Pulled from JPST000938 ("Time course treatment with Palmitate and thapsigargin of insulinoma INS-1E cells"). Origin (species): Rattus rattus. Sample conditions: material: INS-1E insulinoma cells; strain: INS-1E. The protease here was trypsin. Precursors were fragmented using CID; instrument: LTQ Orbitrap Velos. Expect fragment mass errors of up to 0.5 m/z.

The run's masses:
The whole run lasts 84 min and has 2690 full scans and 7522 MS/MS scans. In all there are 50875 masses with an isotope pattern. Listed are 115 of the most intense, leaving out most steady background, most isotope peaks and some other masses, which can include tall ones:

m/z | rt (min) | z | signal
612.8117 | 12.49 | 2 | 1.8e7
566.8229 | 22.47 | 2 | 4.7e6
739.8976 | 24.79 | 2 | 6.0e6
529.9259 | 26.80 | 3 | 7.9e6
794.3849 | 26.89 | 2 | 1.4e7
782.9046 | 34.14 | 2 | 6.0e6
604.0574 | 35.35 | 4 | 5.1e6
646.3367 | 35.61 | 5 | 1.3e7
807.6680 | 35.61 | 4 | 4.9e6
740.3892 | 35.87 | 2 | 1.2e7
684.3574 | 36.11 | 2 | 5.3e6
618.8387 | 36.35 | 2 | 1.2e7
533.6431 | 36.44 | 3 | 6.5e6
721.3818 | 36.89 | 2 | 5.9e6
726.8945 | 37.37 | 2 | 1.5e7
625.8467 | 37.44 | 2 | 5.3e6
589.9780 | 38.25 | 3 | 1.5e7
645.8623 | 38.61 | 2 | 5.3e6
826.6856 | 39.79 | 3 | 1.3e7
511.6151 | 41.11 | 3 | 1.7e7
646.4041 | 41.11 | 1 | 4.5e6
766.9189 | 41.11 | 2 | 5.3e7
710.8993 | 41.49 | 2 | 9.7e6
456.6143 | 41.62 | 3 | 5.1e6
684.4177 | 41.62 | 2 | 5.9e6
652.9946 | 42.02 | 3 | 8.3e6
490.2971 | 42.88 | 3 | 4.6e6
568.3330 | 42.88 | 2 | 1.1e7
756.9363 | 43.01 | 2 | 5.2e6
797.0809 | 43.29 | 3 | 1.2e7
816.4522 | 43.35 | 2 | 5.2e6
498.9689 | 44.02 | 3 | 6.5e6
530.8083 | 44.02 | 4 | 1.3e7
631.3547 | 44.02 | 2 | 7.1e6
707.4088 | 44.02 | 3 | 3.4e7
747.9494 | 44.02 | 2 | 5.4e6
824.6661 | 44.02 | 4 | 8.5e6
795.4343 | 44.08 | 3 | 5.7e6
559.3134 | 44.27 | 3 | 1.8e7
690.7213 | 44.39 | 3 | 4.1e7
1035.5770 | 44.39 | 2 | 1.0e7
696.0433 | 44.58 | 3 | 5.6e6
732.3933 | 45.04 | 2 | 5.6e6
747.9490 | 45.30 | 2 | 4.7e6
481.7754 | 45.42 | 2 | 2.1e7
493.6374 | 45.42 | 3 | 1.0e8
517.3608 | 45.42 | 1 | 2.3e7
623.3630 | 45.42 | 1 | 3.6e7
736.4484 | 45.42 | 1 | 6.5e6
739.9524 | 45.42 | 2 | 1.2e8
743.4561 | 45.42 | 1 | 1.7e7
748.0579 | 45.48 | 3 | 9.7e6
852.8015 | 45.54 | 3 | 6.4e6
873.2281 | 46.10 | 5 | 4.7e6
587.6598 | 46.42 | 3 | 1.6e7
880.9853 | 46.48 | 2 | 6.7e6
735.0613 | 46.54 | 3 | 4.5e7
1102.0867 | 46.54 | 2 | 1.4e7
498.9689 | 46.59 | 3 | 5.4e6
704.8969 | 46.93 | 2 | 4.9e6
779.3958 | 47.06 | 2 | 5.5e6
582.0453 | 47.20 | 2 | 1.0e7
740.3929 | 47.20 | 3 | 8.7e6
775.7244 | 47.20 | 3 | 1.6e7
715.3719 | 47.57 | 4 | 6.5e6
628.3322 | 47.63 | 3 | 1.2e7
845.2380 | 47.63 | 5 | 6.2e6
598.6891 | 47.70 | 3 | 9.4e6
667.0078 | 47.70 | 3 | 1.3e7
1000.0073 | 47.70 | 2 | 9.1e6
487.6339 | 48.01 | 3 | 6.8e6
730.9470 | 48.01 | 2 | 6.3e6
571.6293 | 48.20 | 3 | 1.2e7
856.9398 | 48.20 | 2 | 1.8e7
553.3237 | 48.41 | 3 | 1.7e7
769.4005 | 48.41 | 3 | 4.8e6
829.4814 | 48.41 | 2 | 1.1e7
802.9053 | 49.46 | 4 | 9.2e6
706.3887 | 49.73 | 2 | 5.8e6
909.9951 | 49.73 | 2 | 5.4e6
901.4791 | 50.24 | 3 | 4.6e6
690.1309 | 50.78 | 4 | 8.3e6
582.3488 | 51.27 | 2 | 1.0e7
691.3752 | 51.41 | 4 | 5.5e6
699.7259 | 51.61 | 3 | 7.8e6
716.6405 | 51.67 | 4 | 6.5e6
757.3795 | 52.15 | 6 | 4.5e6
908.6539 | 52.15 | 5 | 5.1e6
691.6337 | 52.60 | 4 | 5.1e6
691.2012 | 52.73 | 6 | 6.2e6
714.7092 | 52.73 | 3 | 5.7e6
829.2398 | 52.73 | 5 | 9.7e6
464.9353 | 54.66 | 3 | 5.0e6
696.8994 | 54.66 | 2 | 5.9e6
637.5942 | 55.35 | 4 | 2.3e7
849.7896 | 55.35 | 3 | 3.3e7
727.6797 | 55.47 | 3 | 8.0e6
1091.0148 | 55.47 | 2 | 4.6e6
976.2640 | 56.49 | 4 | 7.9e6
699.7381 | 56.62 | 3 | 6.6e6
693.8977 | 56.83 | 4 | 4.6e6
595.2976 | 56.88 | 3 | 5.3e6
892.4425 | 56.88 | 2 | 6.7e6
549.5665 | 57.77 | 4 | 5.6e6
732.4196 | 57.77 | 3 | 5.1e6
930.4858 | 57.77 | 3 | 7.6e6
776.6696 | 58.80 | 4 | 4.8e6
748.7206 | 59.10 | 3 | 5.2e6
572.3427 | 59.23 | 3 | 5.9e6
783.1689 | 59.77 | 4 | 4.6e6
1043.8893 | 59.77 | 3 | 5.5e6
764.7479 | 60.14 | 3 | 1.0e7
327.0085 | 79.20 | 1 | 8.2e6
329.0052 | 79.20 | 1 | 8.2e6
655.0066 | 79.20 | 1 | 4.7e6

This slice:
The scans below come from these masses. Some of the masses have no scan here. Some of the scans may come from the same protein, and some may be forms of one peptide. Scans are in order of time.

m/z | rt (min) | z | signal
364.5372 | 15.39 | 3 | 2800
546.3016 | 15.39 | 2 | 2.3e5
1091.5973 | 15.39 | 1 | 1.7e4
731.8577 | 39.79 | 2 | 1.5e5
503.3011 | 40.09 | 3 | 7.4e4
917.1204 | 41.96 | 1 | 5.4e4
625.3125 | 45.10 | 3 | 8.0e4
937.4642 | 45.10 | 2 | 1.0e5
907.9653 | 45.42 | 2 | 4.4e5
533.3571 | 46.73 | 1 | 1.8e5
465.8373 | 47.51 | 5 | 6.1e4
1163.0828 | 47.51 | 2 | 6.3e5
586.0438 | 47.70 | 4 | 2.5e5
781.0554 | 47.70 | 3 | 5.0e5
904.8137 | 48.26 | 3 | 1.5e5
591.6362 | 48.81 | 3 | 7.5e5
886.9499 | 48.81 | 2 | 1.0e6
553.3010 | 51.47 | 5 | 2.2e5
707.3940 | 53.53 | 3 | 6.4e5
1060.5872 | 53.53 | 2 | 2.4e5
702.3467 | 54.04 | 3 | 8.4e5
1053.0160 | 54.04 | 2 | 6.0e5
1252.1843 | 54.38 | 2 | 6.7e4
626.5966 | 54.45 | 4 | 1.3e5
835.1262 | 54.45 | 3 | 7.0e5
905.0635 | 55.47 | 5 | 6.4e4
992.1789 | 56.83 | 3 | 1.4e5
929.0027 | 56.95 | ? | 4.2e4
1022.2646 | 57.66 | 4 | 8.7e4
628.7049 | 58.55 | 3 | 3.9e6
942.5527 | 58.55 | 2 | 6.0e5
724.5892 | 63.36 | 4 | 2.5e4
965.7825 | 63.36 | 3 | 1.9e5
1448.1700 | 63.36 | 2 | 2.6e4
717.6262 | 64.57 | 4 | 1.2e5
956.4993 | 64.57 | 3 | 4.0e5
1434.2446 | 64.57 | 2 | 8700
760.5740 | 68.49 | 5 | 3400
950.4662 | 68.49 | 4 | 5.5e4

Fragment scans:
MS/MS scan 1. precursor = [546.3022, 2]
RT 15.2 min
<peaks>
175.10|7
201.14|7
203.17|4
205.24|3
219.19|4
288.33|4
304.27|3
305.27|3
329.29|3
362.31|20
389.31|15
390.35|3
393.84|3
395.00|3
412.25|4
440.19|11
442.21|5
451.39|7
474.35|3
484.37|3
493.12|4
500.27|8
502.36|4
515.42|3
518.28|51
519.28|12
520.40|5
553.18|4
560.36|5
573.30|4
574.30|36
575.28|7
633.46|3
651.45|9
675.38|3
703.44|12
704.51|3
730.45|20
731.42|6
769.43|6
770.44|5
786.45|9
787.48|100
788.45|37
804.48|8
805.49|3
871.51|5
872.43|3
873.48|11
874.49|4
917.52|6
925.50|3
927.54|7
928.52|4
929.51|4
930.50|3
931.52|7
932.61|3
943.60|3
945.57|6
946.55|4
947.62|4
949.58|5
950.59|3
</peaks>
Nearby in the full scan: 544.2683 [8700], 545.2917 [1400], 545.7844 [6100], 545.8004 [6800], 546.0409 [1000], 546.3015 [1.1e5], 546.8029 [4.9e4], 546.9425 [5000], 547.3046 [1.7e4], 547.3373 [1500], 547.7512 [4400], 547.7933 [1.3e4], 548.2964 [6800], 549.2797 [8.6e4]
Candidates, best first: {"(+304.21)-GPDETLR": "99%"}
Ions assigned:
m/z 175.10: y1
m/z 288.33: y2
m/z 362.31: b1
m/z 389.31: y3
m/z 390.35: y3 iso1
m/z 500.27: y4-H2O
m/z 518.28: y4
m/z 519.28: y4 iso1
m/z 574.30: b3
m/z 575.28: b3 iso1
m/z 633.46: y5
m/z 675.38: a4
m/z 703.44: b4
m/z 704.51: b4 iso1
m/z 730.45: y6
m/z 731.42: y6 iso1
m/z 786.45: b5-H2O
m/z 804.48: b5
m/z 805.49: b5 iso1
m/z 917.52: b6

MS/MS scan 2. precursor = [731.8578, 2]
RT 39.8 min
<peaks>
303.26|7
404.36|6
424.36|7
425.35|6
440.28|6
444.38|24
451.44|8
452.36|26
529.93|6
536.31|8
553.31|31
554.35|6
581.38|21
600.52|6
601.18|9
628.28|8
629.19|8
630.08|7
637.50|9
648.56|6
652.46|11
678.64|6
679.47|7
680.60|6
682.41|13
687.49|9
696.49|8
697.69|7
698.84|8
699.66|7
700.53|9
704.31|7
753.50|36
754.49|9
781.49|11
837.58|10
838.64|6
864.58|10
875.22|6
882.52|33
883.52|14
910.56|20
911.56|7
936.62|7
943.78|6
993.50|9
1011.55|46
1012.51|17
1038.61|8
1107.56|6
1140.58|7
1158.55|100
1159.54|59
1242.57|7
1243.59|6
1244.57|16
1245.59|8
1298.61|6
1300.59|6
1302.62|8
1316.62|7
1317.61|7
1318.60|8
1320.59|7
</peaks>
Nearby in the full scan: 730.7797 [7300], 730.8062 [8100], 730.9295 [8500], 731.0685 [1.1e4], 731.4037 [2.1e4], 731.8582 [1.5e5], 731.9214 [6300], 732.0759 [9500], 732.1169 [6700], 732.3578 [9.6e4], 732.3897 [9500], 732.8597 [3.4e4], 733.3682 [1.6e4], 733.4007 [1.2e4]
Candidates, best first: {"(+304.21)-FEEAEQSYR": "99%"}
Ions assigned:
m/z 424.36: a1
m/z 452.36: b1
m/z 536.31: y4-NH3
m/z 553.31: y4
m/z 554.35: y4 iso1
m/z 581.38: b2
m/z 682.41: y5 or a3
m/z 753.50: y6
m/z 754.49: y6 iso1
m/z 781.49: b4
m/z 882.52: y7
m/z 883.52: y7 iso1
m/z 910.56: b5
m/z 911.56: b5 iso1
m/z 993.50: y8-H2O
m/z 1011.55: y8
m/z 1012.51: y8 iso1
m/z 1038.61: b6
m/z 1107.56: b7-H2O

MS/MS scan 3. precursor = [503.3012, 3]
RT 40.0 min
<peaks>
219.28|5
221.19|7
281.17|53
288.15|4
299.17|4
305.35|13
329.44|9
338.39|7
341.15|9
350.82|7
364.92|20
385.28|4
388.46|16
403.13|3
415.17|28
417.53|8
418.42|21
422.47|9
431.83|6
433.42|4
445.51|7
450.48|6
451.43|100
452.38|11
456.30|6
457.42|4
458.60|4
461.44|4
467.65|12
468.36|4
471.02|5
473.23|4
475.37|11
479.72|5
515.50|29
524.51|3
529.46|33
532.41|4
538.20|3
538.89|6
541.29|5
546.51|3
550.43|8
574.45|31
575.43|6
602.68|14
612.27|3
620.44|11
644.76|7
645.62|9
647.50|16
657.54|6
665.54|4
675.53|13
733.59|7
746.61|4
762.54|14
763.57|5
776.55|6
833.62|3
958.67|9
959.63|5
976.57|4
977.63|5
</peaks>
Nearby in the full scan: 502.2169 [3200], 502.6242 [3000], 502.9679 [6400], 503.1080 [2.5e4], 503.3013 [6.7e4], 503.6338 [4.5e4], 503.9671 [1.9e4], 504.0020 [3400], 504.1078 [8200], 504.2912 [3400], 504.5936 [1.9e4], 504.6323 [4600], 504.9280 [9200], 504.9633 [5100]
Candidates, best first: {"(+304.21)-LGVTAD(-18.01)DVK(+304.21)": "50%", "(+304.21)-LGVTADD(-18.01)VK(+304.21)": "35%"}
Same sequence; the site is what is uncertain.
Ions assigned (first sequence):
m/z 329.44: b4-H2O^2
m/z 338.39: b4^2
m/z 364.92: b5-H2O^2
m/z 417.53: y5^2
m/z 418.42: b1
m/z 422.47: b6^2
m/z 433.42: y1-H2O
m/z 451.43: y1
m/z 452.38: y1 iso1
m/z 475.37: b2
m/z 529.46: b8^2
m/z 546.51: a3
m/z 550.43: y2
m/z 574.45: b3
m/z 575.43: b3 iso1
m/z 647.50: y3-H2O
m/z 657.54: b4-H2O
m/z 665.54: y3
m/z 675.53: b4
m/z 746.61: b5
m/z 762.54: y4
m/z 763.57: y4 iso1
m/z 833.62: y5
m/z 958.67: b7
m/z 959.63: b7 iso1

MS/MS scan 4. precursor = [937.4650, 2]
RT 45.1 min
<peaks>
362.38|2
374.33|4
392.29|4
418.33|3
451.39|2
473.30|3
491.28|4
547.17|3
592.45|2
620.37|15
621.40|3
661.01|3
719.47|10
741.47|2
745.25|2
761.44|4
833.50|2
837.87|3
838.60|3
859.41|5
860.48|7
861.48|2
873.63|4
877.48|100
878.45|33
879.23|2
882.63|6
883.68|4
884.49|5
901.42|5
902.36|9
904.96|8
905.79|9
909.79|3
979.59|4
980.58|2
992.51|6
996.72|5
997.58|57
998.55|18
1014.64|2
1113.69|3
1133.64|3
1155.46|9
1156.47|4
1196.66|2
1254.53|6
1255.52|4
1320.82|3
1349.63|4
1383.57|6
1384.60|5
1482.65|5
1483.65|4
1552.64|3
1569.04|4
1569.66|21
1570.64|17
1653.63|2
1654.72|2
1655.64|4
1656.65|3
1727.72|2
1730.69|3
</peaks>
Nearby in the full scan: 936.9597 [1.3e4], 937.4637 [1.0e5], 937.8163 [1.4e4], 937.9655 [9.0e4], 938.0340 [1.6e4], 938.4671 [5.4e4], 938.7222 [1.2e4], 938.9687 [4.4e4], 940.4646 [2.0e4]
Candidates, best first: {"(+304.21)-GYSEC(+57.02)IVTIGGEER": "90%"}
Ions assigned:
m/z 362.38: b1
m/z 473.30: y4-NH3
m/z 547.17: y5
m/z 741.47: b4
m/z 761.44: y7
m/z 860.48: y8
m/z 861.48: y8 iso1
m/z 901.42: b5
m/z 1014.64: b6
m/z 1113.69: b7
m/z 1133.64: y10
m/z 1196.66: b8-H2O
m/z 1349.63: y12
m/z 1552.64: b12-H2O

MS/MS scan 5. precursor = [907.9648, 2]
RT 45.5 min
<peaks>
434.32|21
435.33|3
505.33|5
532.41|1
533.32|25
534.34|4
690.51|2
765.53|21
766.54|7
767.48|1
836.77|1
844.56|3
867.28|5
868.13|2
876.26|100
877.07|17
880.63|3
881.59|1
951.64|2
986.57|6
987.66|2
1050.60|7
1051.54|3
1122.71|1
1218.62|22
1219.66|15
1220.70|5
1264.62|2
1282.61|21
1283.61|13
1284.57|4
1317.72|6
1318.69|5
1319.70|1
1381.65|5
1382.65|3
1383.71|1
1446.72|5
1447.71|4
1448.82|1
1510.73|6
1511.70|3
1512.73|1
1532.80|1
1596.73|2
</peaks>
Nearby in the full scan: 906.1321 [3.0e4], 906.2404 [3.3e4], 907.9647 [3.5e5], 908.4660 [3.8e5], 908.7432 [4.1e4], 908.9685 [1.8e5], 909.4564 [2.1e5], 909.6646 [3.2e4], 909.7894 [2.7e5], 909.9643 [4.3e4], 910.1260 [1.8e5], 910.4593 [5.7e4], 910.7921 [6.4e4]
Candidates, best first: {"(+304.21)-EVPSM(+15.99)ADSLYNIR": "90%"}
Ions assigned:
m/z 434.32: b1
m/z 435.33: b1 iso1
m/z 505.33: a2
m/z 533.32: b2
m/z 534.34: b2 iso1
m/z 765.53: y6
m/z 766.54: y6 iso1
m/z 880.63: y7
m/z 881.59: y7 iso1
m/z 951.64: y8
m/z 1050.60: b7
m/z 1051.54: b7 iso1
m/z 1282.61: y11
m/z 1283.61: y11 iso1
m/z 1381.65: y12
m/z 1382.65: y12 iso1
m/z 1510.73: b11-NH3
m/z 1511.70: b11-NH3 iso1

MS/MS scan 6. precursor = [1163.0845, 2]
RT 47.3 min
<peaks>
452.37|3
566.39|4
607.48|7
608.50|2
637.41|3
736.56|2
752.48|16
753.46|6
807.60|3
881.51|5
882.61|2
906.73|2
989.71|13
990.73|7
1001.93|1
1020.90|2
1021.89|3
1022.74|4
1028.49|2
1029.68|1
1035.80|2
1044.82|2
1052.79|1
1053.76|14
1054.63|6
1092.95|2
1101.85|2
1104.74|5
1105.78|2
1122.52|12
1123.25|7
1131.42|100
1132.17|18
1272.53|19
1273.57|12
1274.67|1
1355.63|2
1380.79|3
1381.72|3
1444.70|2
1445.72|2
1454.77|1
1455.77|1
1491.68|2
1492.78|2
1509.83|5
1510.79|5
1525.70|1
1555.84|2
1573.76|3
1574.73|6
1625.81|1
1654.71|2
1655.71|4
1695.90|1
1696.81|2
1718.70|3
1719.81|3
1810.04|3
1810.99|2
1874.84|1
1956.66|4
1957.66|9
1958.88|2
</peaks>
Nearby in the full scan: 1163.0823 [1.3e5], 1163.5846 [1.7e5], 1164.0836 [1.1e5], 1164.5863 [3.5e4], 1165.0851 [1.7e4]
Candidates, best first: {"(+304.21)-FNADEFEDM(+15.99)VAEK(+304.21)R": "99%"}
Ions assigned:
m/z 452.37: b1
m/z 566.39: b2
m/z 607.48: y2
m/z 608.50: y2 iso1
m/z 637.41: b3
m/z 736.56: y3
m/z 752.48: b4
m/z 753.46: b4 iso1
m/z 807.60: y4
m/z 881.51: b5
m/z 882.61: b5 iso1
m/z 1053.76: y6
m/z 1054.63: y6 iso1
m/z 1272.53: b8
m/z 1273.57: b8 iso1
m/z 1555.84: y10-H2O
m/z 1573.76: y10
m/z 1718.70: b12
m/z 1719.81: b12 iso1

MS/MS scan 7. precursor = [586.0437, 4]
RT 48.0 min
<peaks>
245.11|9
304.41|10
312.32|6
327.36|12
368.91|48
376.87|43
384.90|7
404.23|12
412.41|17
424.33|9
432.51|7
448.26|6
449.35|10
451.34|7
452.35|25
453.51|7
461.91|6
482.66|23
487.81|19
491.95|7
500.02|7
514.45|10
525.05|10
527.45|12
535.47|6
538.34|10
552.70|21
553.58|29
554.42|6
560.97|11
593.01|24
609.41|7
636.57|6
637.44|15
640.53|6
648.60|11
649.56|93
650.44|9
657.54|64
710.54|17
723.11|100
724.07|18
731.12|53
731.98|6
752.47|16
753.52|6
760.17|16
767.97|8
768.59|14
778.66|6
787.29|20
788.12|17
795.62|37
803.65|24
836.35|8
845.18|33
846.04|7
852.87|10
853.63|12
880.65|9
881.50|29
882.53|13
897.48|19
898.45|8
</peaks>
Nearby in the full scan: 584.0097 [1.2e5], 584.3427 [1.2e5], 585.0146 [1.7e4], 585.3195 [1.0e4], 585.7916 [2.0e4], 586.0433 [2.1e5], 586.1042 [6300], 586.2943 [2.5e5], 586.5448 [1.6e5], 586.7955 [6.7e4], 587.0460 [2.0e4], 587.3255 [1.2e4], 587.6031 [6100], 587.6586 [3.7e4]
Compared with scan 6, the neutral mass is about 15.99 Da heavier. The peaks in common include scan 6's b1, b3, b4 and b5.
Candidates, best first: {"(+304.21)-FNADEFEDM(+31.99)VAEK(+304.21)R": "90%"}
Ions assigned:
m/z 304.41: y2^2
m/z 368.91: y3^2
m/z 376.87: b4^2
m/z 424.33: a1
m/z 452.35: b1
m/z 453.51: b1 iso1
m/z 487.81: y9^3
m/z 535.47: y6^2
m/z 538.34: a2
m/z 593.01: y7^2 or y12^3
m/z 609.41: a3
m/z 637.44: b3
m/z 657.54: y8^2
m/z 731.12: y9^2
m/z 752.47: b4
m/z 753.52: b4 iso1
m/z 767.97: b10^2
m/z 795.62: y10^2
m/z 803.65: b11^2
m/z 852.87: y11^2
m/z 881.50: b5
m/z 882.53: b5 iso1

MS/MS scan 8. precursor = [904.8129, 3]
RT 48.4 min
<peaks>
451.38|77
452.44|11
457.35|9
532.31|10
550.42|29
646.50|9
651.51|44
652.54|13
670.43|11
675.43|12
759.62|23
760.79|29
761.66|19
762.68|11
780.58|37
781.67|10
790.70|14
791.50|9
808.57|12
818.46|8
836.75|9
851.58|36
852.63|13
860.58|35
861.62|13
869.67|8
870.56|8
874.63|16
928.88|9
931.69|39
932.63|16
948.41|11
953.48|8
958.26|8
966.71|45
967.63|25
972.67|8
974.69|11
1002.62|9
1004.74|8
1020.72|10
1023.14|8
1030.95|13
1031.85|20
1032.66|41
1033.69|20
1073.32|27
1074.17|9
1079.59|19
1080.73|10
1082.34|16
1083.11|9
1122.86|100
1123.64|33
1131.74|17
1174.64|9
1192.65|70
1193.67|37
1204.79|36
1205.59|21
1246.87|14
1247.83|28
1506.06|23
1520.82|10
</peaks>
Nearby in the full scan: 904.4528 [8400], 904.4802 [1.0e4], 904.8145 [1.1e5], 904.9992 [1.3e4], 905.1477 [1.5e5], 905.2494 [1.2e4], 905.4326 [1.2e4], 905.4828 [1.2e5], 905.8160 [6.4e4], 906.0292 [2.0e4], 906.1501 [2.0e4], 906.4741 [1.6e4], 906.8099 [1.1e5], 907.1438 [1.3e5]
Candidates, best first: {"(+304.21)-GGINLTATC(+57.02)PQSELDAETVK(+304.21)": "99%"}
Ions assigned:
m/z 451.38: y1
m/z 452.44: y1 iso1
m/z 532.31: b3
m/z 550.42: y2
m/z 646.50: b4
m/z 651.51: y3
m/z 652.54: y3 iso1
m/z 759.62: b5
m/z 780.58: y4
m/z 781.67: y4 iso1
m/z 808.57: b13-H2O^2
m/z 851.58: y5
m/z 852.63: y5 iso1
m/z 860.58: b6
m/z 861.62: b6 iso1
m/z 931.69: b15^2 or b7
m/z 958.26: b16-H2O^2
m/z 966.71: y6
m/z 967.63: y6 iso1
m/z 1004.74: a8
m/z 1031.85: b17^2
m/z 1032.66: b8
m/z 1033.69: b8 iso1
m/z 1073.32: b18-H2O^2
m/z 1079.59: y7
m/z 1080.73: y7 iso1
m/z 1082.34: b18^2 or y17-H2O^2
m/z 1122.86: b19-H2O^2
m/z 1131.74: b19^2
m/z 1174.64: b9-H2O
m/z 1192.65: b9
m/z 1193.67: b9 iso1
m/z 1520.82: y11

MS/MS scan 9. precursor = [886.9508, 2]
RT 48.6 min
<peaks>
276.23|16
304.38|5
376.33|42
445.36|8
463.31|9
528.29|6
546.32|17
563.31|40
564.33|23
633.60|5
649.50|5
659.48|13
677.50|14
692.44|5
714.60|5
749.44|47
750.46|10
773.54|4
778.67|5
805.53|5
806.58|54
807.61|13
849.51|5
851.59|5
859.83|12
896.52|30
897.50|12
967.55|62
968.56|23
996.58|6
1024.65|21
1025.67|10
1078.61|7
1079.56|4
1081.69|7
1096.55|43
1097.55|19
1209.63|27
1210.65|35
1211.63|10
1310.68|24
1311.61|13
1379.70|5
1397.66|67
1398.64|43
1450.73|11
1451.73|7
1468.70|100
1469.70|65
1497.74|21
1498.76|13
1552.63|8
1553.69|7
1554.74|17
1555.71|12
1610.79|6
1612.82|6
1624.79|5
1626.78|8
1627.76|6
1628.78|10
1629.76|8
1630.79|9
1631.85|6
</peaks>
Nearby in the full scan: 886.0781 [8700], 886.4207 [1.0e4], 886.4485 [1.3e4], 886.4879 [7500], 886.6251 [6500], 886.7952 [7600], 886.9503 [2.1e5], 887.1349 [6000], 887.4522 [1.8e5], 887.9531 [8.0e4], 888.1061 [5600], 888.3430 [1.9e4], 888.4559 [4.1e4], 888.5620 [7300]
Candidates, best first: {"(+304.21)-ASTLEAFGESAETR": "99%"}
Ions assigned:
m/z 276.23: y2
m/z 376.33: b1
m/z 445.36: b2-H2O
m/z 463.31: b2
m/z 546.32: y5-NH3 or b3-H2O
m/z 563.31: y5
m/z 649.50: a4
m/z 659.48: b4-H2O
m/z 677.50: b4
m/z 692.44: y6
m/z 749.44: y7
m/z 750.46: y7 iso1
m/z 778.67: a5
m/z 806.58: b5
m/z 807.61: b5 iso1
m/z 849.51: a6
m/z 896.52: y8
m/z 897.50: y8 iso1
m/z 967.55: y9
m/z 968.56: y9 iso1
m/z 996.58: a7
m/z 1024.65: b7
m/z 1025.67: b7 iso1
m/z 1078.61: y10-H2O
m/z 1081.69: b8
m/z 1096.55: y10
m/z 1097.55: y10 iso1
m/z 1209.63: y11
m/z 1210.65: b9
m/z 1211.63: b9 iso1
m/z 1310.68: y12
m/z 1311.61: y12 iso1
m/z 1379.70: y13-H2O
m/z 1397.66: y13
m/z 1398.64: y13 iso1
m/z 1497.74: b12
m/z 1498.76: b12 iso1

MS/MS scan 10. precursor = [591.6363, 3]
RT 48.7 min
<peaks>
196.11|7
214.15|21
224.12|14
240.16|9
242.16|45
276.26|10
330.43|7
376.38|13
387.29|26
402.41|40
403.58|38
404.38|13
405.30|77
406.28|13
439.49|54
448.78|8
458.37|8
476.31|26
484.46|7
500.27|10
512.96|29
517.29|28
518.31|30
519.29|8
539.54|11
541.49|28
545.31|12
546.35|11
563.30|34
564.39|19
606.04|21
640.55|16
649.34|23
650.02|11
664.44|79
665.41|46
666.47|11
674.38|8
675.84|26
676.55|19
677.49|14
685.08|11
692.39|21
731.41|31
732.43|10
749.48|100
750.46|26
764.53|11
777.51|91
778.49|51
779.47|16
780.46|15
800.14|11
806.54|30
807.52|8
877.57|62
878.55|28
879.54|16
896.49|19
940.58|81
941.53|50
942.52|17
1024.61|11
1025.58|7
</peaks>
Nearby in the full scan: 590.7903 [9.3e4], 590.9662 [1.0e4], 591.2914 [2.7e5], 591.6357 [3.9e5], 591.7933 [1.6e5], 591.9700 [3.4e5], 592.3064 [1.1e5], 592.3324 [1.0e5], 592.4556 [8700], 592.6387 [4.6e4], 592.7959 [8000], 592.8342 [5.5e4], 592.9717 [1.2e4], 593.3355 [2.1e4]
Same neutral mass as scan 9, in a different charge state and at about the same time. Recurring here: that scan's b1, b5, b7, y2, y5, y6 and y8.
Candidates, best first: {"(+304.21)-ASTLEAFGESAETR": "99%"}
Ions assigned:
m/z 276.26: y2
m/z 376.38: b1
m/z 387.29: y3-H2O
m/z 405.30: y3
m/z 406.28: y3 iso1
m/z 448.78: y8^2
m/z 458.37: y4-H2O
m/z 476.31: y4
m/z 484.46: y9^2
m/z 512.96: b7^2
m/z 541.49: b8^2
m/z 545.31: y5-H2O
m/z 563.30: y5
m/z 606.04: b9^2
m/z 640.55: b10-H2O^2
m/z 649.34: b10^2
m/z 674.38: y6-H2O
m/z 685.08: b11^2
m/z 692.39: y6
m/z 749.48: b12^2 or y7
m/z 800.14: b13^2
m/z 806.54: b5
m/z 807.52: b5 iso1
m/z 877.57: b6
m/z 878.55: b6 iso1
m/z 896.49: y8
m/z 1024.61: b7
m/z 1025.58: b7 iso1

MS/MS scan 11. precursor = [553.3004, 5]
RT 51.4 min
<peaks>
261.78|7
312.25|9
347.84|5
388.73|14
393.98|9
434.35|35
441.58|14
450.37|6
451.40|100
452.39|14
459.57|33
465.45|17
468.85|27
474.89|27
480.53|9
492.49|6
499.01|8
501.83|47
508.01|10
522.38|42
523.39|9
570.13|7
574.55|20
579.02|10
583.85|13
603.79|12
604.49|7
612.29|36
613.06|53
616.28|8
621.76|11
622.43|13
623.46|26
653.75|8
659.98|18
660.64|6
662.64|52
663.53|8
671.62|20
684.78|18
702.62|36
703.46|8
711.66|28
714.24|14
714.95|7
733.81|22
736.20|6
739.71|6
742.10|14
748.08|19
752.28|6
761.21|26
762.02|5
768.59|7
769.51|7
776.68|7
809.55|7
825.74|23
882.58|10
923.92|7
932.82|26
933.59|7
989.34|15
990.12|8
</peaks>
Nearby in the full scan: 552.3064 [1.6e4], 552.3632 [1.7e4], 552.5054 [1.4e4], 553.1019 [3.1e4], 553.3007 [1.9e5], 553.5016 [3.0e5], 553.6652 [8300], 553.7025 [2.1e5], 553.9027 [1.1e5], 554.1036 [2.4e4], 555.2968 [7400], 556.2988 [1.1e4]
Candidates, best first: {"(+304.21)-EIFDSRGNPTVEVDLYTAK(+304.21)": "99%"}
Ions assigned:
m/z 261.78: y2^2
m/z 312.25: y3^2
m/z 393.98: y4^2
m/z 434.35: b1
m/z 450.37: y5^2
m/z 451.40: y1
m/z 452.39: y1 iso1
m/z 508.01: y6^2
m/z 522.38: y2
m/z 523.39: y2 iso1
m/z 612.29: b8^2
m/z 623.46: y3
m/z 662.64: y9-H2O^2
m/z 671.62: y9^2
m/z 702.62: b10-H2O^2
m/z 711.66: b10^2
m/z 739.71: y17^3
m/z 761.21: b11^2
m/z 768.59: y4-H2O
m/z 769.51: y4-NH3
m/z 809.55: b4
m/z 825.74: b12^2
m/z 882.58: y5-NH3
m/z 932.82: b14^2
m/z 989.34: b15^2

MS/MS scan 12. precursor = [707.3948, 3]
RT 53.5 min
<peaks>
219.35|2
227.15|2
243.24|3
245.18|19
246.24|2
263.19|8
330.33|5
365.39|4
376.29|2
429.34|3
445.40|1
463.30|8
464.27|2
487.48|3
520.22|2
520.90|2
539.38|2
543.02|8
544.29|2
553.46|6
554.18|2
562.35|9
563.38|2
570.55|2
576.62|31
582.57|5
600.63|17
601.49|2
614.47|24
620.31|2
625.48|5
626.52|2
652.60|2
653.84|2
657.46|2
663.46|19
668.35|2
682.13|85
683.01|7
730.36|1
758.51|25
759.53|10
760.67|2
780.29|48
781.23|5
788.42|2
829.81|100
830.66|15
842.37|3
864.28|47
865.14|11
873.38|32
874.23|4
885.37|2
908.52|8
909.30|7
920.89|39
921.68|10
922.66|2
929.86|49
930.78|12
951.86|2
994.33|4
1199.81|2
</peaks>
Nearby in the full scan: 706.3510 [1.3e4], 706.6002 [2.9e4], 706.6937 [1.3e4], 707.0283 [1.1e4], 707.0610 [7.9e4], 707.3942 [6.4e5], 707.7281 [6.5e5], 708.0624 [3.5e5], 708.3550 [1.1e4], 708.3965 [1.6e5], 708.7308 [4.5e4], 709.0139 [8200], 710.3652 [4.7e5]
Candidates, best first: {"(+304.21)-SFIK(+304.21)DYPVVSIED": "99%"}
Ions assigned:
m/z 245.18: y2-H2O
m/z 263.19: y2
m/z 376.29: y3
m/z 463.30: y4
m/z 464.27: y4 iso1
m/z 539.38: b2
m/z 543.02: b4^2
m/z 562.35: y5
m/z 563.38: y5 iso1
m/z 600.63: b5^2
m/z 652.60: b3
m/z 682.13: b6^2
m/z 758.51: y7
m/z 759.53: y7 iso1
m/z 780.29: b8^2
m/z 829.81: b9^2
m/z 864.28: b10-H2O^2
m/z 873.38: b10^2
m/z 920.89: b11-H2O^2
m/z 929.86: b11^2
m/z 994.33: b12^2
m/z 1199.81: b5

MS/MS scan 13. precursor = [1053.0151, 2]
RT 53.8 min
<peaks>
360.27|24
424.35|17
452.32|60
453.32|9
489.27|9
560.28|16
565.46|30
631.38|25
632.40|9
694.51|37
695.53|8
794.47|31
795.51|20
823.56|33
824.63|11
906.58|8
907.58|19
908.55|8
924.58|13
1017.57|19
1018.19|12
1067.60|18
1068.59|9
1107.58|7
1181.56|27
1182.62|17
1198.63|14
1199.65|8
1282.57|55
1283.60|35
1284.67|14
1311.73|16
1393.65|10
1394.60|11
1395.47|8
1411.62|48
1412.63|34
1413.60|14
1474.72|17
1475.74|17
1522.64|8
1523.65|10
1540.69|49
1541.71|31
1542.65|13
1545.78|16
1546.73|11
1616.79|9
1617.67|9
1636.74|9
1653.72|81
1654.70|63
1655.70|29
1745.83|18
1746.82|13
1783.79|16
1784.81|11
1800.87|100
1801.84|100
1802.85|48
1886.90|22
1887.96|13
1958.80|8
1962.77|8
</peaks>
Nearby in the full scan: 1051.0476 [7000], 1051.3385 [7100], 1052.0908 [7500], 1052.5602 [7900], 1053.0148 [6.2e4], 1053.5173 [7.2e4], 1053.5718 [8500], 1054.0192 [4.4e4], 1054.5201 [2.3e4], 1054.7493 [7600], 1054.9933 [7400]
Candidates, best first: {"(+304.21)-FLEETNC(+57.02)LYAAEGQR": "99%"}
Ions assigned:
m/z 360.27: y3
m/z 424.35: a1
m/z 452.32: b1
m/z 453.32: b1 iso1
m/z 489.27: y4
m/z 560.28: y5
m/z 565.46: b2
m/z 631.38: y6
m/z 632.40: y6 iso1
m/z 694.51: b3
m/z 695.53: b3 iso1
m/z 794.47: y7
m/z 823.56: b4
m/z 824.63: b4 iso1
m/z 906.58: b5-H2O
m/z 907.58: y8
m/z 908.55: y8 iso1
m/z 924.58: b5
m/z 1067.60: y9
m/z 1068.59: y9 iso1
m/z 1181.56: y10
m/z 1182.62: y10 iso1
m/z 1198.63: b7
m/z 1199.65: b7 iso1
m/z 1282.57: y11
m/z 1283.60: y11 iso1
m/z 1311.73: b8
m/z 1393.65: y12-H2O
m/z 1394.60: y12-NH3
m/z 1395.47: y12-NH3 iso1
m/z 1411.62: y12
m/z 1412.63: y12 iso1
m/z 1474.72: b9
m/z 1475.74: b9 iso1
m/z 1522.64: y13-H2O
m/z 1523.65: y13-NH3
m/z 1540.69: y13
m/z 1541.71: y13 iso1
m/z 1545.78: b10
m/z 1546.73: b10 iso1
m/z 1616.79: b11
m/z 1617.67: b11 iso1
m/z 1636.74: y14-NH3
m/z 1653.72: y14
m/z 1654.70: y14 iso1
m/z 1745.83: b12
m/z 1746.82: b12 iso1

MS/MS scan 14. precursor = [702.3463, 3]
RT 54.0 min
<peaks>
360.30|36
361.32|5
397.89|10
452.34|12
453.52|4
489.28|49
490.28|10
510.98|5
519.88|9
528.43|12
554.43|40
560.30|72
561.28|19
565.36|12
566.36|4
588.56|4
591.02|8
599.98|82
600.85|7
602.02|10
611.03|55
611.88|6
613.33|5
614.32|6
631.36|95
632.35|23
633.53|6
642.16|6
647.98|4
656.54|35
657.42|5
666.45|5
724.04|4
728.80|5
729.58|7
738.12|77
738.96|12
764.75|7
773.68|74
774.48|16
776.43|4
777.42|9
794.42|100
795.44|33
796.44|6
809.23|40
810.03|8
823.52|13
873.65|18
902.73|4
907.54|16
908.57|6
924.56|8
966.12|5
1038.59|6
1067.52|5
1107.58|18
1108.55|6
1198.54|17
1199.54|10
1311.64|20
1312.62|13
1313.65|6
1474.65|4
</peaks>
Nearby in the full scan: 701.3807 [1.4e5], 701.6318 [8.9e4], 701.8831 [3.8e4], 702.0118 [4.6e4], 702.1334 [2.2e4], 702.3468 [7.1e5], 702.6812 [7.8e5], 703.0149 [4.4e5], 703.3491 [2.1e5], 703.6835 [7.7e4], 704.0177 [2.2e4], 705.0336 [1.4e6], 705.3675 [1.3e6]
The same neutral mass as scan 13, at another charge and at about the same time. Shared peaks include scan 13's b9, y3, y4, y5, y6, y7, y8 and y9.
Candidates, best first: {"(+304.21)-FLEETNC(+57.02)LYAAEGQR": "99%"}
Ions assigned:
m/z 360.30: y3
m/z 361.32: y3 iso1
m/z 397.89: y7^2
m/z 452.34: b1
m/z 453.52: b1 iso1
m/z 489.28: y4
m/z 490.28: y4 iso1
m/z 519.88: b6^2
m/z 560.30: y5
m/z 561.28: y5 iso1
m/z 565.36: b2
m/z 566.36: b2 iso1
m/z 599.98: b7^2
m/z 613.33: y6-H2O
m/z 614.32: y6-NH3
m/z 631.36: y6
m/z 632.35: y6 iso1
m/z 656.54: b8^2
m/z 666.45: a3
m/z 738.12: b9^2
m/z 773.68: b10^2
m/z 776.43: y7-H2O
m/z 777.42: y7-NH3
m/z 794.42: y7
m/z 795.44: y7 iso1
m/z 809.23: b11^2
m/z 823.52: b4
m/z 873.65: b12^2
m/z 907.54: y8
m/z 908.57: y8 iso1
m/z 924.56: b5
m/z 966.12: b14^2
m/z 1038.59: b6
m/z 1067.52: y9
m/z 1198.54: b7
m/z 1199.54: b7 iso1
m/z 1311.64: b8
m/z 1312.62: b8 iso1
m/z 1474.65: b9

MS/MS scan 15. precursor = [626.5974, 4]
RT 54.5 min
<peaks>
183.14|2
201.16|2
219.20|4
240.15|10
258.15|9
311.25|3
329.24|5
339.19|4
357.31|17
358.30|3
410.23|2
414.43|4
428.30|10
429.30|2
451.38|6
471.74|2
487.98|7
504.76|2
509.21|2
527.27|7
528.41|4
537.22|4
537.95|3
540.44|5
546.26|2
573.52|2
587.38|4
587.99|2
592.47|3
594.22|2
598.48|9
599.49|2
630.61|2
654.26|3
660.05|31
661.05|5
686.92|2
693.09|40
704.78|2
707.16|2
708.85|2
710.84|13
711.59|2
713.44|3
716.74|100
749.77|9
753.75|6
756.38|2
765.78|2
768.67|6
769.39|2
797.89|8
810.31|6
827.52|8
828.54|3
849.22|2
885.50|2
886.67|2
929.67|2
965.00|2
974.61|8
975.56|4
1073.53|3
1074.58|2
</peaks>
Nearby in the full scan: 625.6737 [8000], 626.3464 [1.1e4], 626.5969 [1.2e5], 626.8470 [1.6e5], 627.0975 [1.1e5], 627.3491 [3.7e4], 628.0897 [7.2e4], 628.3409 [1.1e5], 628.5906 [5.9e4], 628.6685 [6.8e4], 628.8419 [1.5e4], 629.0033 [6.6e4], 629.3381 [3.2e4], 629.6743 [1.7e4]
Candidates, best first: {"(+42.01)-ASGVAVSDGVIK(+304.21)VFNDM(+15.99)K(+304.21)": "99%"}
Ions assigned:
m/z 201.16: b2
m/z 240.15: b3-H2O
m/z 258.15: b3
m/z 329.24: a4
m/z 357.31: b4 or y3^2
m/z 428.30: b5
m/z 429.30: b5 iso1
m/z 451.38: y1
m/z 527.27: b6
m/z 598.48: y2
m/z 599.49: y2 iso1
m/z 660.05: y12^3
m/z 693.09: y13^3
m/z 710.84: y14-H2O^3 or y14-NH3^3
m/z 713.44: y3
m/z 716.74: y14^3
m/z 749.77: y15^3
m/z 797.89: y17^3
m/z 827.52: y4
m/z 828.54: y4 iso1
m/z 885.50: b10
m/z 974.61: y5
m/z 975.56: y5 iso1

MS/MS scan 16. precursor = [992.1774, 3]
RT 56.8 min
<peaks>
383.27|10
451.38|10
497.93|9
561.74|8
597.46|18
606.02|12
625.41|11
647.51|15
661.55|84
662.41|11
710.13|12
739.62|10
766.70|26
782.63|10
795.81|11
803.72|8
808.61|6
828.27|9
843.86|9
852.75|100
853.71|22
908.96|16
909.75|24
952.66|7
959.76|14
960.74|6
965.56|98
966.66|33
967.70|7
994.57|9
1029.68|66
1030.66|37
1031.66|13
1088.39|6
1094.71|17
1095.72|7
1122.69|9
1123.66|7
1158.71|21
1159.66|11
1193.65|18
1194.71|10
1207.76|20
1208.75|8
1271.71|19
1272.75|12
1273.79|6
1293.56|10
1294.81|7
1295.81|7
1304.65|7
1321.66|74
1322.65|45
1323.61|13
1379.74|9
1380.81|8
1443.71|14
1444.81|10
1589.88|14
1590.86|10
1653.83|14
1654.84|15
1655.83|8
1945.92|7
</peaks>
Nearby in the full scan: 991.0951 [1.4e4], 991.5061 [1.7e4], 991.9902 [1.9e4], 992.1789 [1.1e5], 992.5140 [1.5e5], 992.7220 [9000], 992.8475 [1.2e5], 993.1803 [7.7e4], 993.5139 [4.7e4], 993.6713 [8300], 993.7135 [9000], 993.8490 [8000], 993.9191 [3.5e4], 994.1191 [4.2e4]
Candidates, best first: {"(+304.21)-W(+31.99)REGEQAQPLGDLEPEAM(+15.99)LAILR": "80%", "(+304.21)-W(+31.99)REGEQAQPLGDLEP(+15.99)EAMLAILR": "5%", "other": "15%"}
Same sequence; the site is what is uncertain.
Ions assigned (first sequence):
m/z 383.27: y3-H2O
m/z 497.93: b5^2
m/z 561.74: b6^2
m/z 597.46: b7^2
m/z 661.55: b8^2
m/z 710.13: b9^2
m/z 766.70: b10^2
m/z 803.72: y7
m/z 808.61: b3
m/z 852.75: b12^2
m/z 908.96: b13^2
m/z 994.57: b5
m/z 1029.68: y9
m/z 1030.66: y9 iso1
m/z 1158.71: y10
m/z 1159.66: y10 iso1
m/z 1193.65: b7
m/z 1194.71: b7 iso1
m/z 1271.71: y11
m/z 1272.75: y11 iso1
m/z 1293.56: a8
m/z 1304.65: b8-NH3
m/z 1321.66: b8
m/z 1322.65: b8 iso1
m/z 1443.71: y13
m/z 1444.81: y13 iso1
m/z 1653.83: y15
m/z 1654.84: y15 iso1
m/z 1945.92: b14

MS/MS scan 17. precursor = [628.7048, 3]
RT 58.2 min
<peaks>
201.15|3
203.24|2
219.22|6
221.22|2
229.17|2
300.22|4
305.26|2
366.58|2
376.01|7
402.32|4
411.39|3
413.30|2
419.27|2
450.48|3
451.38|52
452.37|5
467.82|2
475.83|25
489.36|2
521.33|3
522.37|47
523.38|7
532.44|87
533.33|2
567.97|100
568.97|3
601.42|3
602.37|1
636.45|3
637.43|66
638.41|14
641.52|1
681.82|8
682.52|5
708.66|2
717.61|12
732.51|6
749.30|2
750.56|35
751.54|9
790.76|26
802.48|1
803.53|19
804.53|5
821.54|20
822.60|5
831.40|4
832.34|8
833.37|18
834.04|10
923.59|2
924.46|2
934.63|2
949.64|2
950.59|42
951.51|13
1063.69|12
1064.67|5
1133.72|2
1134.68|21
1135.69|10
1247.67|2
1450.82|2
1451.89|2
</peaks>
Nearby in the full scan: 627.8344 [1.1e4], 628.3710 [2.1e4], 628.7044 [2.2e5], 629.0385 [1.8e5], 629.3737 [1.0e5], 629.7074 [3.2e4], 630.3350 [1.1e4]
Candidates, best first: {"(+304.21)-ALQDAFLAIDAK(+304.21)": "99%"}
Ions assigned:
m/z 376.01: y4^2
m/z 411.39: y5^2
m/z 451.38: y1
m/z 452.37: y1 iso1
m/z 475.83: b6^2
m/z 489.36: b2
m/z 522.37: y2
m/z 532.44: b7^2
m/z 567.97: b8^2
m/z 637.43: y3
m/z 638.41: y3 iso1
m/z 681.82: b10^2
m/z 717.61: b11^2
m/z 750.56: y4
m/z 751.54: y4 iso1
m/z 803.53: b5
m/z 821.54: y5
m/z 822.60: y5 iso1
m/z 934.63: y6
m/z 950.59: b6
m/z 951.51: b6 iso1
m/z 1063.69: b7
m/z 1134.68: b8
m/z 1135.69: b8 iso1

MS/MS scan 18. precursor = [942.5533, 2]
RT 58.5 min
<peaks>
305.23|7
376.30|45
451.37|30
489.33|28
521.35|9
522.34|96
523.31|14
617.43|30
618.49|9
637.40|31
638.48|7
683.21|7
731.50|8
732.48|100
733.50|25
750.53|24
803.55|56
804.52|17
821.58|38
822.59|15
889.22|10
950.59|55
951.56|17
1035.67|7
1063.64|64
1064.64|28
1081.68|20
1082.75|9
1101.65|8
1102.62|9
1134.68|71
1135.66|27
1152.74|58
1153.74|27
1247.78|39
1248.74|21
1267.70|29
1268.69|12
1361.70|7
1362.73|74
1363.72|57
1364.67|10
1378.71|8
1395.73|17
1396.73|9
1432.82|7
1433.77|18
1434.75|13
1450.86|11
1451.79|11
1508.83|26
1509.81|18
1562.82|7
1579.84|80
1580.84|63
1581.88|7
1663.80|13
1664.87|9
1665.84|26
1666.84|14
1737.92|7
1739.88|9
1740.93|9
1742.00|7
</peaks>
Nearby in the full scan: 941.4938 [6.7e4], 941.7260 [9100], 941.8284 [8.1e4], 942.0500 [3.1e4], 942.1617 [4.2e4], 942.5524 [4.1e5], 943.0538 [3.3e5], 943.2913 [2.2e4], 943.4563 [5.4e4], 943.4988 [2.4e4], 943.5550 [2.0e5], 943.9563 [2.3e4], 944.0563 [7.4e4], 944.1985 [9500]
The same neutral mass as scan 17, in a different charge state and at about the same time. The peaks in common include scan 17's b6, b7, b8, y1, y2, y3, y4 and y5.
Candidates, best first: {"(+304.21)-ALQDAFLAIDAK(+304.21)": "99%"}
Ions assigned:
m/z 376.30: b1
m/z 451.37: y1
m/z 489.33: b2
m/z 522.34: y2
m/z 523.31: y2 iso1
m/z 617.43: b3
m/z 618.49: b3 iso1
m/z 637.40: y3
m/z 638.48: y3 iso1
m/z 732.48: b4
m/z 750.53: y4
m/z 803.55: b5
m/z 821.58: y5
m/z 822.59: y5 iso1
m/z 950.59: b6
m/z 951.56: b6 iso1
m/z 1035.67: a7
m/z 1063.64: b7
m/z 1081.68: y7
m/z 1082.75: y7 iso1
m/z 1134.68: b8
m/z 1152.74: y8
m/z 1153.74: y8 iso1
m/z 1247.78: b9
m/z 1248.74: b9 iso1
m/z 1267.70: y9
m/z 1268.69: y9 iso1
m/z 1362.73: b10
m/z 1363.72: b10 iso1
m/z 1378.71: y10-NH3
m/z 1395.73: y10
m/z 1396.73: y10 iso1
m/z 1433.77: b11
m/z 1434.75: b11 iso1
m/z 1508.83: y11
m/z 1509.81: y11 iso1

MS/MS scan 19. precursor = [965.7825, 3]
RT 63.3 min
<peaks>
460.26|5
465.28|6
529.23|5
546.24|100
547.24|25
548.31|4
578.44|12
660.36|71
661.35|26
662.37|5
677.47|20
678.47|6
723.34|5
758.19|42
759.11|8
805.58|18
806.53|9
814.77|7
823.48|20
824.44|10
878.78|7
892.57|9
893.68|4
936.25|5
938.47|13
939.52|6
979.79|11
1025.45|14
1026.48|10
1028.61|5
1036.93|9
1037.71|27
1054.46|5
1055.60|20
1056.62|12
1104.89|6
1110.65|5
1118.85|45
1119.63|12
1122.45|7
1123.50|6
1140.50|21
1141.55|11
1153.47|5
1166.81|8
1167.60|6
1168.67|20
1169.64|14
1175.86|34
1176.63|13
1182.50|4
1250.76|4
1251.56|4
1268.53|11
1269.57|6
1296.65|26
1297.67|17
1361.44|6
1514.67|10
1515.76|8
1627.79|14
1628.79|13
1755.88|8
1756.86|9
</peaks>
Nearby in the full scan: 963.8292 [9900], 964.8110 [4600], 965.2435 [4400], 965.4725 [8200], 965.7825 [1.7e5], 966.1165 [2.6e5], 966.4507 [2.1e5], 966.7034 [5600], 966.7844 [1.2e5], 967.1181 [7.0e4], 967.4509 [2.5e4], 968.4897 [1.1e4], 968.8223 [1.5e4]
Candidates, best first: {"(+304.21)-C(+57.02)IVQSYLQW(+31.99)LQDSDYNPNC(+57.02)R": "90%"}
Ions assigned:
m/z 465.28: b1
m/z 529.23: y4-NH3
m/z 546.24: y4
m/z 547.24: y4 iso1
m/z 578.44: b2
m/z 660.36: y5
m/z 661.35: y5 iso1
m/z 677.47: b3
m/z 678.47: b3 iso1
m/z 758.19: b9^2
m/z 805.58: b4 or b10-H2O^2
m/z 814.77: b10^2
m/z 823.48: y6
m/z 824.44: y6 iso1
m/z 878.78: b11^2
m/z 892.57: b5
m/z 893.68: b5 iso1
m/z 936.25: b12^2
m/z 938.47: y7
m/z 939.52: y7 iso1
m/z 979.79: b13^2
m/z 1025.45: y8
m/z 1026.48: y8 iso1
m/z 1036.93: b14^2 or y16-H2O^2
m/z 1055.60: b6
m/z 1056.62: b6 iso1
m/z 1118.85: b15^2
m/z 1122.45: y9-H2O
m/z 1140.50: y9
m/z 1141.55: y9 iso1
m/z 1166.81: b16-H2O^2
m/z 1168.67: b7
m/z 1169.64: b7 iso1
m/z 1175.86: b16^2
m/z 1251.56: y10-NH3
m/z 1268.53: y10
m/z 1269.57: y10 iso1
m/z 1296.65: b8
m/z 1297.67: b8 iso1
m/z 1361.44: b19^2
m/z 1514.67: b9
m/z 1515.76: b9 iso1
m/z 1627.79: b10
m/z 1628.79: b10 iso1
m/z 1755.88: b11
m/z 1756.86: b11 iso1

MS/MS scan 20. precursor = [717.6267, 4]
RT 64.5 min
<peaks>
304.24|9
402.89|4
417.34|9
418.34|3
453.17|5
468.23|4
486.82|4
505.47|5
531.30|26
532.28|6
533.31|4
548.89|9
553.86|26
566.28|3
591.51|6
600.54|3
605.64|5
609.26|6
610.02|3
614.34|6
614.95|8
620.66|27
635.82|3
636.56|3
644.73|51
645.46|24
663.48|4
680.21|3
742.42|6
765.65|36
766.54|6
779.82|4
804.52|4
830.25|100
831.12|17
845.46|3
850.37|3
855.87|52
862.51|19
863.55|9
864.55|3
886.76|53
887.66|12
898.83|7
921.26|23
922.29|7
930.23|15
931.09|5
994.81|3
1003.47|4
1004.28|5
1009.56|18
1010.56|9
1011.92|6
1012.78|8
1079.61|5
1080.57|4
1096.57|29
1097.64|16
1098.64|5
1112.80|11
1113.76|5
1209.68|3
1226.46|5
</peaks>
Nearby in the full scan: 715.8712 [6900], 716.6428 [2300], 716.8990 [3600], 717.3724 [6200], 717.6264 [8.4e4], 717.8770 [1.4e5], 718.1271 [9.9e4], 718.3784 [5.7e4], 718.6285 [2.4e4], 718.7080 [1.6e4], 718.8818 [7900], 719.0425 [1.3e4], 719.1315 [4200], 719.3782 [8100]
Candidates, best first: {"(+304.21)-LDRDPASGTALQEISFW(+31.99)LNLER": "85%", "other": "15%"}
Ions assigned:
m/z 304.24: y2
m/z 402.89: b4^2
m/z 417.34: y3
m/z 486.82: b6^2
m/z 531.30: y4
m/z 532.28: y4 iso1
m/z 548.89: y8^2
m/z 644.73: b10^2
m/z 765.65: b12^2
m/z 804.52: b4
m/z 830.25: b13^2
m/z 845.46: y6-NH3
m/z 862.51: y6
m/z 863.55: y6 iso1
m/z 886.76: b14^2
m/z 921.26: b15-H2O^2
m/z 930.23: b15^2
m/z 1009.56: y7
m/z 1010.56: y7 iso1
m/z 1079.61: y8-NH3
m/z 1080.57: y8-NH3 iso1
m/z 1096.57: y8
m/z 1097.64: y8 iso1
m/z 1112.80: b17^2
m/z 1209.68: y9

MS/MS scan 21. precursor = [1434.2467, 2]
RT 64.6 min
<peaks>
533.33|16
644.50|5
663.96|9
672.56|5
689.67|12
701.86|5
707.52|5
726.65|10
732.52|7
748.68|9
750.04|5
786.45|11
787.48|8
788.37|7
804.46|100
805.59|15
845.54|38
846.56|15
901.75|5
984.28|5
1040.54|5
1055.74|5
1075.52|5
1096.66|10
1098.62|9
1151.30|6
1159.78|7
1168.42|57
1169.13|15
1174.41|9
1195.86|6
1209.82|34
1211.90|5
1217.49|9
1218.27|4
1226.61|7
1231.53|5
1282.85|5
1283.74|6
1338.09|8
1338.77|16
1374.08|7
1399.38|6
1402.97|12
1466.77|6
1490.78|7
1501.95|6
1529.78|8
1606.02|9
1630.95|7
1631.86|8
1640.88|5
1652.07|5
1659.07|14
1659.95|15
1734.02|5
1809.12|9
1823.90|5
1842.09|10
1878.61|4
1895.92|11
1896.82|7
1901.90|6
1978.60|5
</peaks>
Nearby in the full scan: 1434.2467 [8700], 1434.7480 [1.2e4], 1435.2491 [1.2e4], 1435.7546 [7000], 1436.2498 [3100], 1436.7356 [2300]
The same neutral mass as scan 20, at another charge and at about the same time. The peaks in common include scan 20's b4, y8 and y9.
Candidates, best first: {"(+304.21)-LDRDPASGTALQEISFW(+31.99)LNLER": "85%", "other": "15%"}
Ions assigned:
m/z 533.33: b2
m/z 644.50: y5
m/z 672.56: b3-NH3
m/z 689.67: b3
m/z 786.45: b4-H2O
m/z 804.46: b4
m/z 805.59: b4 iso1
m/z 845.54: y6-NH3
m/z 846.56: y6-NH3 iso1
m/z 901.75: b5
m/z 984.28: y17^2
m/z 1096.66: y8
m/z 1098.62: b8-H2O
m/z 1168.42: y20^2
m/z 1169.13: b18^2
m/z 1209.82: y9
m/z 1338.77: y10
m/z 1466.77: y11
m/z 1501.95: a12
m/z 1529.78: b12
m/z 1630.95: a13
m/z 1640.88: b13-H2O
m/z 1659.07: b13
m/z 1659.95: b13 iso1
m/z 1734.02: y14-H2O
m/z 1809.12: y15
m/z 1842.09: b15-NH3
m/z 1895.92: y16
m/z 1896.82: y16 iso1

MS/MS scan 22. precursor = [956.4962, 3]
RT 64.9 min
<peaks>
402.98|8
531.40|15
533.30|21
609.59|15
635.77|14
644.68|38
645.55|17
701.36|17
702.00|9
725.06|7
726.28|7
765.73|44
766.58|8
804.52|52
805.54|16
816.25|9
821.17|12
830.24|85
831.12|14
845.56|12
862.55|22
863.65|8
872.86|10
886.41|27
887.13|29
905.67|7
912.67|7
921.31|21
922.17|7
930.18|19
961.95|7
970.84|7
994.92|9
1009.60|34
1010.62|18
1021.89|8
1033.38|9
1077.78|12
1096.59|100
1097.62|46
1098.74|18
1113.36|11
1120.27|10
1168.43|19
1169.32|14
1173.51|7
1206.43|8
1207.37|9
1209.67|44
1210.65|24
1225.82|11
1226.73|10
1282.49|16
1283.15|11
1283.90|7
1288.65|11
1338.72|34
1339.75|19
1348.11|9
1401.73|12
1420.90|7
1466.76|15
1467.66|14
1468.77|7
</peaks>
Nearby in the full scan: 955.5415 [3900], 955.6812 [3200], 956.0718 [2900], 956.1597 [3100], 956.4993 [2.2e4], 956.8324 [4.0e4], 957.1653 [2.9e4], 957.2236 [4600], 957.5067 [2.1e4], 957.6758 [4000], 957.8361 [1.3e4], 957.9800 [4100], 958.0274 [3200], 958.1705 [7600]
Same neutral mass as scan 20, at another charge and at about the same time. Recurring here: scan 20's b13^2, b14^2, b15^2, y4, y6, y7, y8 and y9.
Candidates, best first: {"(+304.21)-LDRDPASGTALQEISFW(+31.99)LNLER": "80%", "other": "20%"}
Ions assigned:
m/z 402.98: b4^2
m/z 531.40: y4
m/z 533.30: b2
m/z 609.59: b9^2
m/z 644.68: b10^2 or y5
m/z 701.36: b11^2
m/z 725.06: y11-H2O^2
m/z 765.73: b12^2
m/z 804.52: b4
m/z 805.54: b4 iso1
m/z 821.17: b13-H2O^2
m/z 830.24: b13^2
m/z 845.56: y6-NH3
m/z 862.55: y6
m/z 863.65: y6 iso1
m/z 886.41: b14^2
m/z 930.18: b15^2
m/z 1009.60: y7
m/z 1010.62: y7 iso1
m/z 1096.59: y8
m/z 1097.62: y8 iso1
m/z 1168.43: y20^2
m/z 1209.67: y9
m/z 1210.65: y9 iso1
m/z 1225.82: y21^2
m/z 1283.15: b20^2
m/z 1288.65: b10
m/z 1338.72: y10
m/z 1339.75: y10 iso1
m/z 1401.73: b11
m/z 1466.76: y11
m/z 1467.66: y11 iso1

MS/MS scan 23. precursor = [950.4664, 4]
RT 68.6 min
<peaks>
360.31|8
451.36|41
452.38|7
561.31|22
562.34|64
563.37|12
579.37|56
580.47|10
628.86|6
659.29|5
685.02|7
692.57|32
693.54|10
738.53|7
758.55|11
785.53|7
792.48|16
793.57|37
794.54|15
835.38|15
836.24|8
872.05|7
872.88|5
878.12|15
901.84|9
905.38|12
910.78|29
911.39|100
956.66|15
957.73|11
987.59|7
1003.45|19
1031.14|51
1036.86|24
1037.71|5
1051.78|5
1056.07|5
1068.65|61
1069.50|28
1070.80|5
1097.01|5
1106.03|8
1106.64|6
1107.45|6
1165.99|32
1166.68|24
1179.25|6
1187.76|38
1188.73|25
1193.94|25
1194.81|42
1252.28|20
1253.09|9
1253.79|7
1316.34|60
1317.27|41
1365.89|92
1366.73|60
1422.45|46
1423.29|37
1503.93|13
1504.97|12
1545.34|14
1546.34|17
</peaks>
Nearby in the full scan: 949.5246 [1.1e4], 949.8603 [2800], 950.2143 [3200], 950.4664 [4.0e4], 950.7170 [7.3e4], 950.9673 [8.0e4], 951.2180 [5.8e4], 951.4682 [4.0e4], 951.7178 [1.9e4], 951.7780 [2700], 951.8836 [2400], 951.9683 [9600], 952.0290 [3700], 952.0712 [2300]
Candidates, best first: {"(+304.21)-TDTYYC(+57.02)M(+15.99)LFNDEVHTYEQVIYTLQK(+304.21)": "90%"}
Ions assigned:
m/z 451.36: y1
m/z 452.38: y1 iso1
m/z 561.31: y2-H2O
m/z 562.34: y2-NH3
m/z 563.37: y2-NH3 iso1
m/z 579.37: y2
m/z 580.47: y2 iso1
m/z 692.57: y3
m/z 693.54: y3 iso1
m/z 758.55: b9^2
m/z 785.53: b4
m/z 793.57: y4
m/z 794.54: y4 iso1
m/z 956.66: y5
m/z 957.73: y5 iso1
m/z 1051.78: y6-H2O
m/z 1097.01: b15-H2O^2
m/z 1106.03: b15^2
m/z 1187.76: b16^2
m/z 1252.28: b17^2
m/z 1316.34: b18^2
m/z 1365.89: b19^2
m/z 1422.45: b20^2
m/z 1503.93: b21^2
m/z 1545.34: b22-H2O^2

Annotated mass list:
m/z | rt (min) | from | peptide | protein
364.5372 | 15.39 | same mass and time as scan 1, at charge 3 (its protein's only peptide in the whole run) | (+304.21)-GPDETLR | Paics (rests on one peptide)
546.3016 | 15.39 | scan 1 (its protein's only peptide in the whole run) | (+304.21)-GPDETLR | Paics (rests on one peptide)
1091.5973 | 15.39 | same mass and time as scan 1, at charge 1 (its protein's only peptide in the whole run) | (+304.21)-GPDETLR | Paics (rests on one peptide)
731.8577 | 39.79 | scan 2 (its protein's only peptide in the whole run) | (+304.21)-FEEAEQSYR | Tmtc4 (rests on one peptide)
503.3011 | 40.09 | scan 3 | (+304.21)-LGVTAD(-18.01)DVK(+304.21) (site uncertain) | Mdh1
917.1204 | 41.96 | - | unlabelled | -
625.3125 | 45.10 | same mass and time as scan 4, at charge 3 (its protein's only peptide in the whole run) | (+304.21)-GYSEC(+57.02)IVTIGGEER | Gan (rests on one peptide)
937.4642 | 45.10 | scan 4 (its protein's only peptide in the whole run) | (+304.21)-GYSEC(+57.02)IVTIGGEER | Gan (rests on one peptide)
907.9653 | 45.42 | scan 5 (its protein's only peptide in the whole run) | (+304.21)-EVPSM(+15.99)ADSLYNIR | Camsap1 (rests on one peptide)
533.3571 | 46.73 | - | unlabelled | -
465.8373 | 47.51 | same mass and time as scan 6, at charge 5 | (+304.21)-FNADEFEDM(+15.99)VAEK(+304.21)R | Rpl10
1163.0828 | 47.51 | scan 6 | (+304.21)-FNADEFEDM(+15.99)VAEK(+304.21)R | Rpl10
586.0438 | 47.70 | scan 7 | (+304.21)-FNADEFEDM(+31.99)VAEK(+304.21)R | Rpl10
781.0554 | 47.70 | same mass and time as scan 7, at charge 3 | (+304.21)-FNADEFEDM(+31.99)VAEK(+304.21)R | Rpl10
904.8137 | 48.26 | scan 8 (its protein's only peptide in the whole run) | (+304.21)-GGINLTATC(+57.02)PQSELDAETVK(+304.21) | Drg1 (rests on one peptide)
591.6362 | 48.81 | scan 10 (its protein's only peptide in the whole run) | (+304.21)-ASTLEAFGESAETR | Tbcd (rests on one peptide)
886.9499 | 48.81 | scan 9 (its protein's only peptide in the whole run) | (+304.21)-ASTLEAFGESAETR | Tbcd (rests on one peptide)
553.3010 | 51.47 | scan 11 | (+304.21)-EIFDSRGNPTVEVDLYTAK(+304.21) | Eno1
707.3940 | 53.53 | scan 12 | (+304.21)-SFIK(+304.21)DYPVVSIED | Eno1
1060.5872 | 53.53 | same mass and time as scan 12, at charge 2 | (+304.21)-SFIK(+304.21)DYPVVSIED | Eno1
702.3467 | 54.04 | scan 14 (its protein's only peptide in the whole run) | (+304.21)-FLEETNC(+57.02)LYAAEGQR | Cul4a (rests on one peptide)
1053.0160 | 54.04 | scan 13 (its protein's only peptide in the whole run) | (+304.21)-FLEETNC(+57.02)LYAAEGQR | Cul4a (rests on one peptide)
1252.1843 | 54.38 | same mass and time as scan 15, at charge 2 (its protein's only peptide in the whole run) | (+42.01)-ASGVAVSDGVIK(+304.21)VFNDM(+15.99)K(+304.21) | Cfl1 (rests on one peptide)
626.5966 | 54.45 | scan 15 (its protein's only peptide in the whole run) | (+42.01)-ASGVAVSDGVIK(+304.21)VFNDM(+15.99)K(+304.21) | Cfl1 (rests on one peptide)
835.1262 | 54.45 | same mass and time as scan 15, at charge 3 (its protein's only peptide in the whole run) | (+42.01)-ASGVAVSDGVIK(+304.21)VFNDM(+15.99)K(+304.21) | Cfl1 (rests on one peptide)
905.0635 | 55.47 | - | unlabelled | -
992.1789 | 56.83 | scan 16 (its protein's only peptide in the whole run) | (+304.21)-W(+31.99)REGEQAQPLGDLEPEAM(+15.99)LAILR (site uncertain) | Brat1 (rests on one peptide)
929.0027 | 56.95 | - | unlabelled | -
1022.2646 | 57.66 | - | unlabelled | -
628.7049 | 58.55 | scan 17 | (+304.21)-ALQDAFLAIDAK(+304.21) | Ppm1g
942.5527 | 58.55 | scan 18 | (+304.21)-ALQDAFLAIDAK(+304.21) | Ppm1g
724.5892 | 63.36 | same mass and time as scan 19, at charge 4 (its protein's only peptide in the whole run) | (+304.21)-C(+57.02)IVQSYLQW(+31.99)LQDSDYNPNC(+57.02)R | Zfpl1 (rests on one peptide)
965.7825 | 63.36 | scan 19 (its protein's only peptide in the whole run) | (+304.21)-C(+57.02)IVQSYLQW(+31.99)LQDSDYNPNC(+57.02)R | Zfpl1 (rests on one peptide)
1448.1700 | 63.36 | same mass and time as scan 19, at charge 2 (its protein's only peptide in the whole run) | (+304.21)-C(+57.02)IVQSYLQW(+31.99)LQDSDYNPNC(+57.02)R | Zfpl1 (rests on one peptide)
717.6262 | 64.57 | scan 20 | (+304.21)-LDRDPASGTALQEISFW(+31.99)LNLER | Dync1h1
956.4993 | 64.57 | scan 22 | (+304.21)-LDRDPASGTALQEISFW(+31.99)LNLER (uncertain) | Dync1h1, if the peptide is right
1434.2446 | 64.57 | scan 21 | (+304.21)-LDRDPASGTALQEISFW(+31.99)LNLER | Dync1h1
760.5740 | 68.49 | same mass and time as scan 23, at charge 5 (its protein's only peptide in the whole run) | (+304.21)-TDTYYC(+57.02)M(+15.99)LFNDEVHTYEQVIYTLQK(+304.21) | Ubr2 (rests on one peptide)
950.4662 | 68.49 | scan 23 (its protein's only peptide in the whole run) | (+304.21)-TDTYYC(+57.02)M(+15.99)LFNDEVHTYEQVIYTLQK(+304.21) | Ubr2 (rests on one peptide)

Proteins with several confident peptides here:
- Scans 11 and 12: 2 peptides of Alpha-enolase (Eno1, P04764, Rattus norvegicus). These scans cover residues 10-28 and 282-294 of its 434 residues.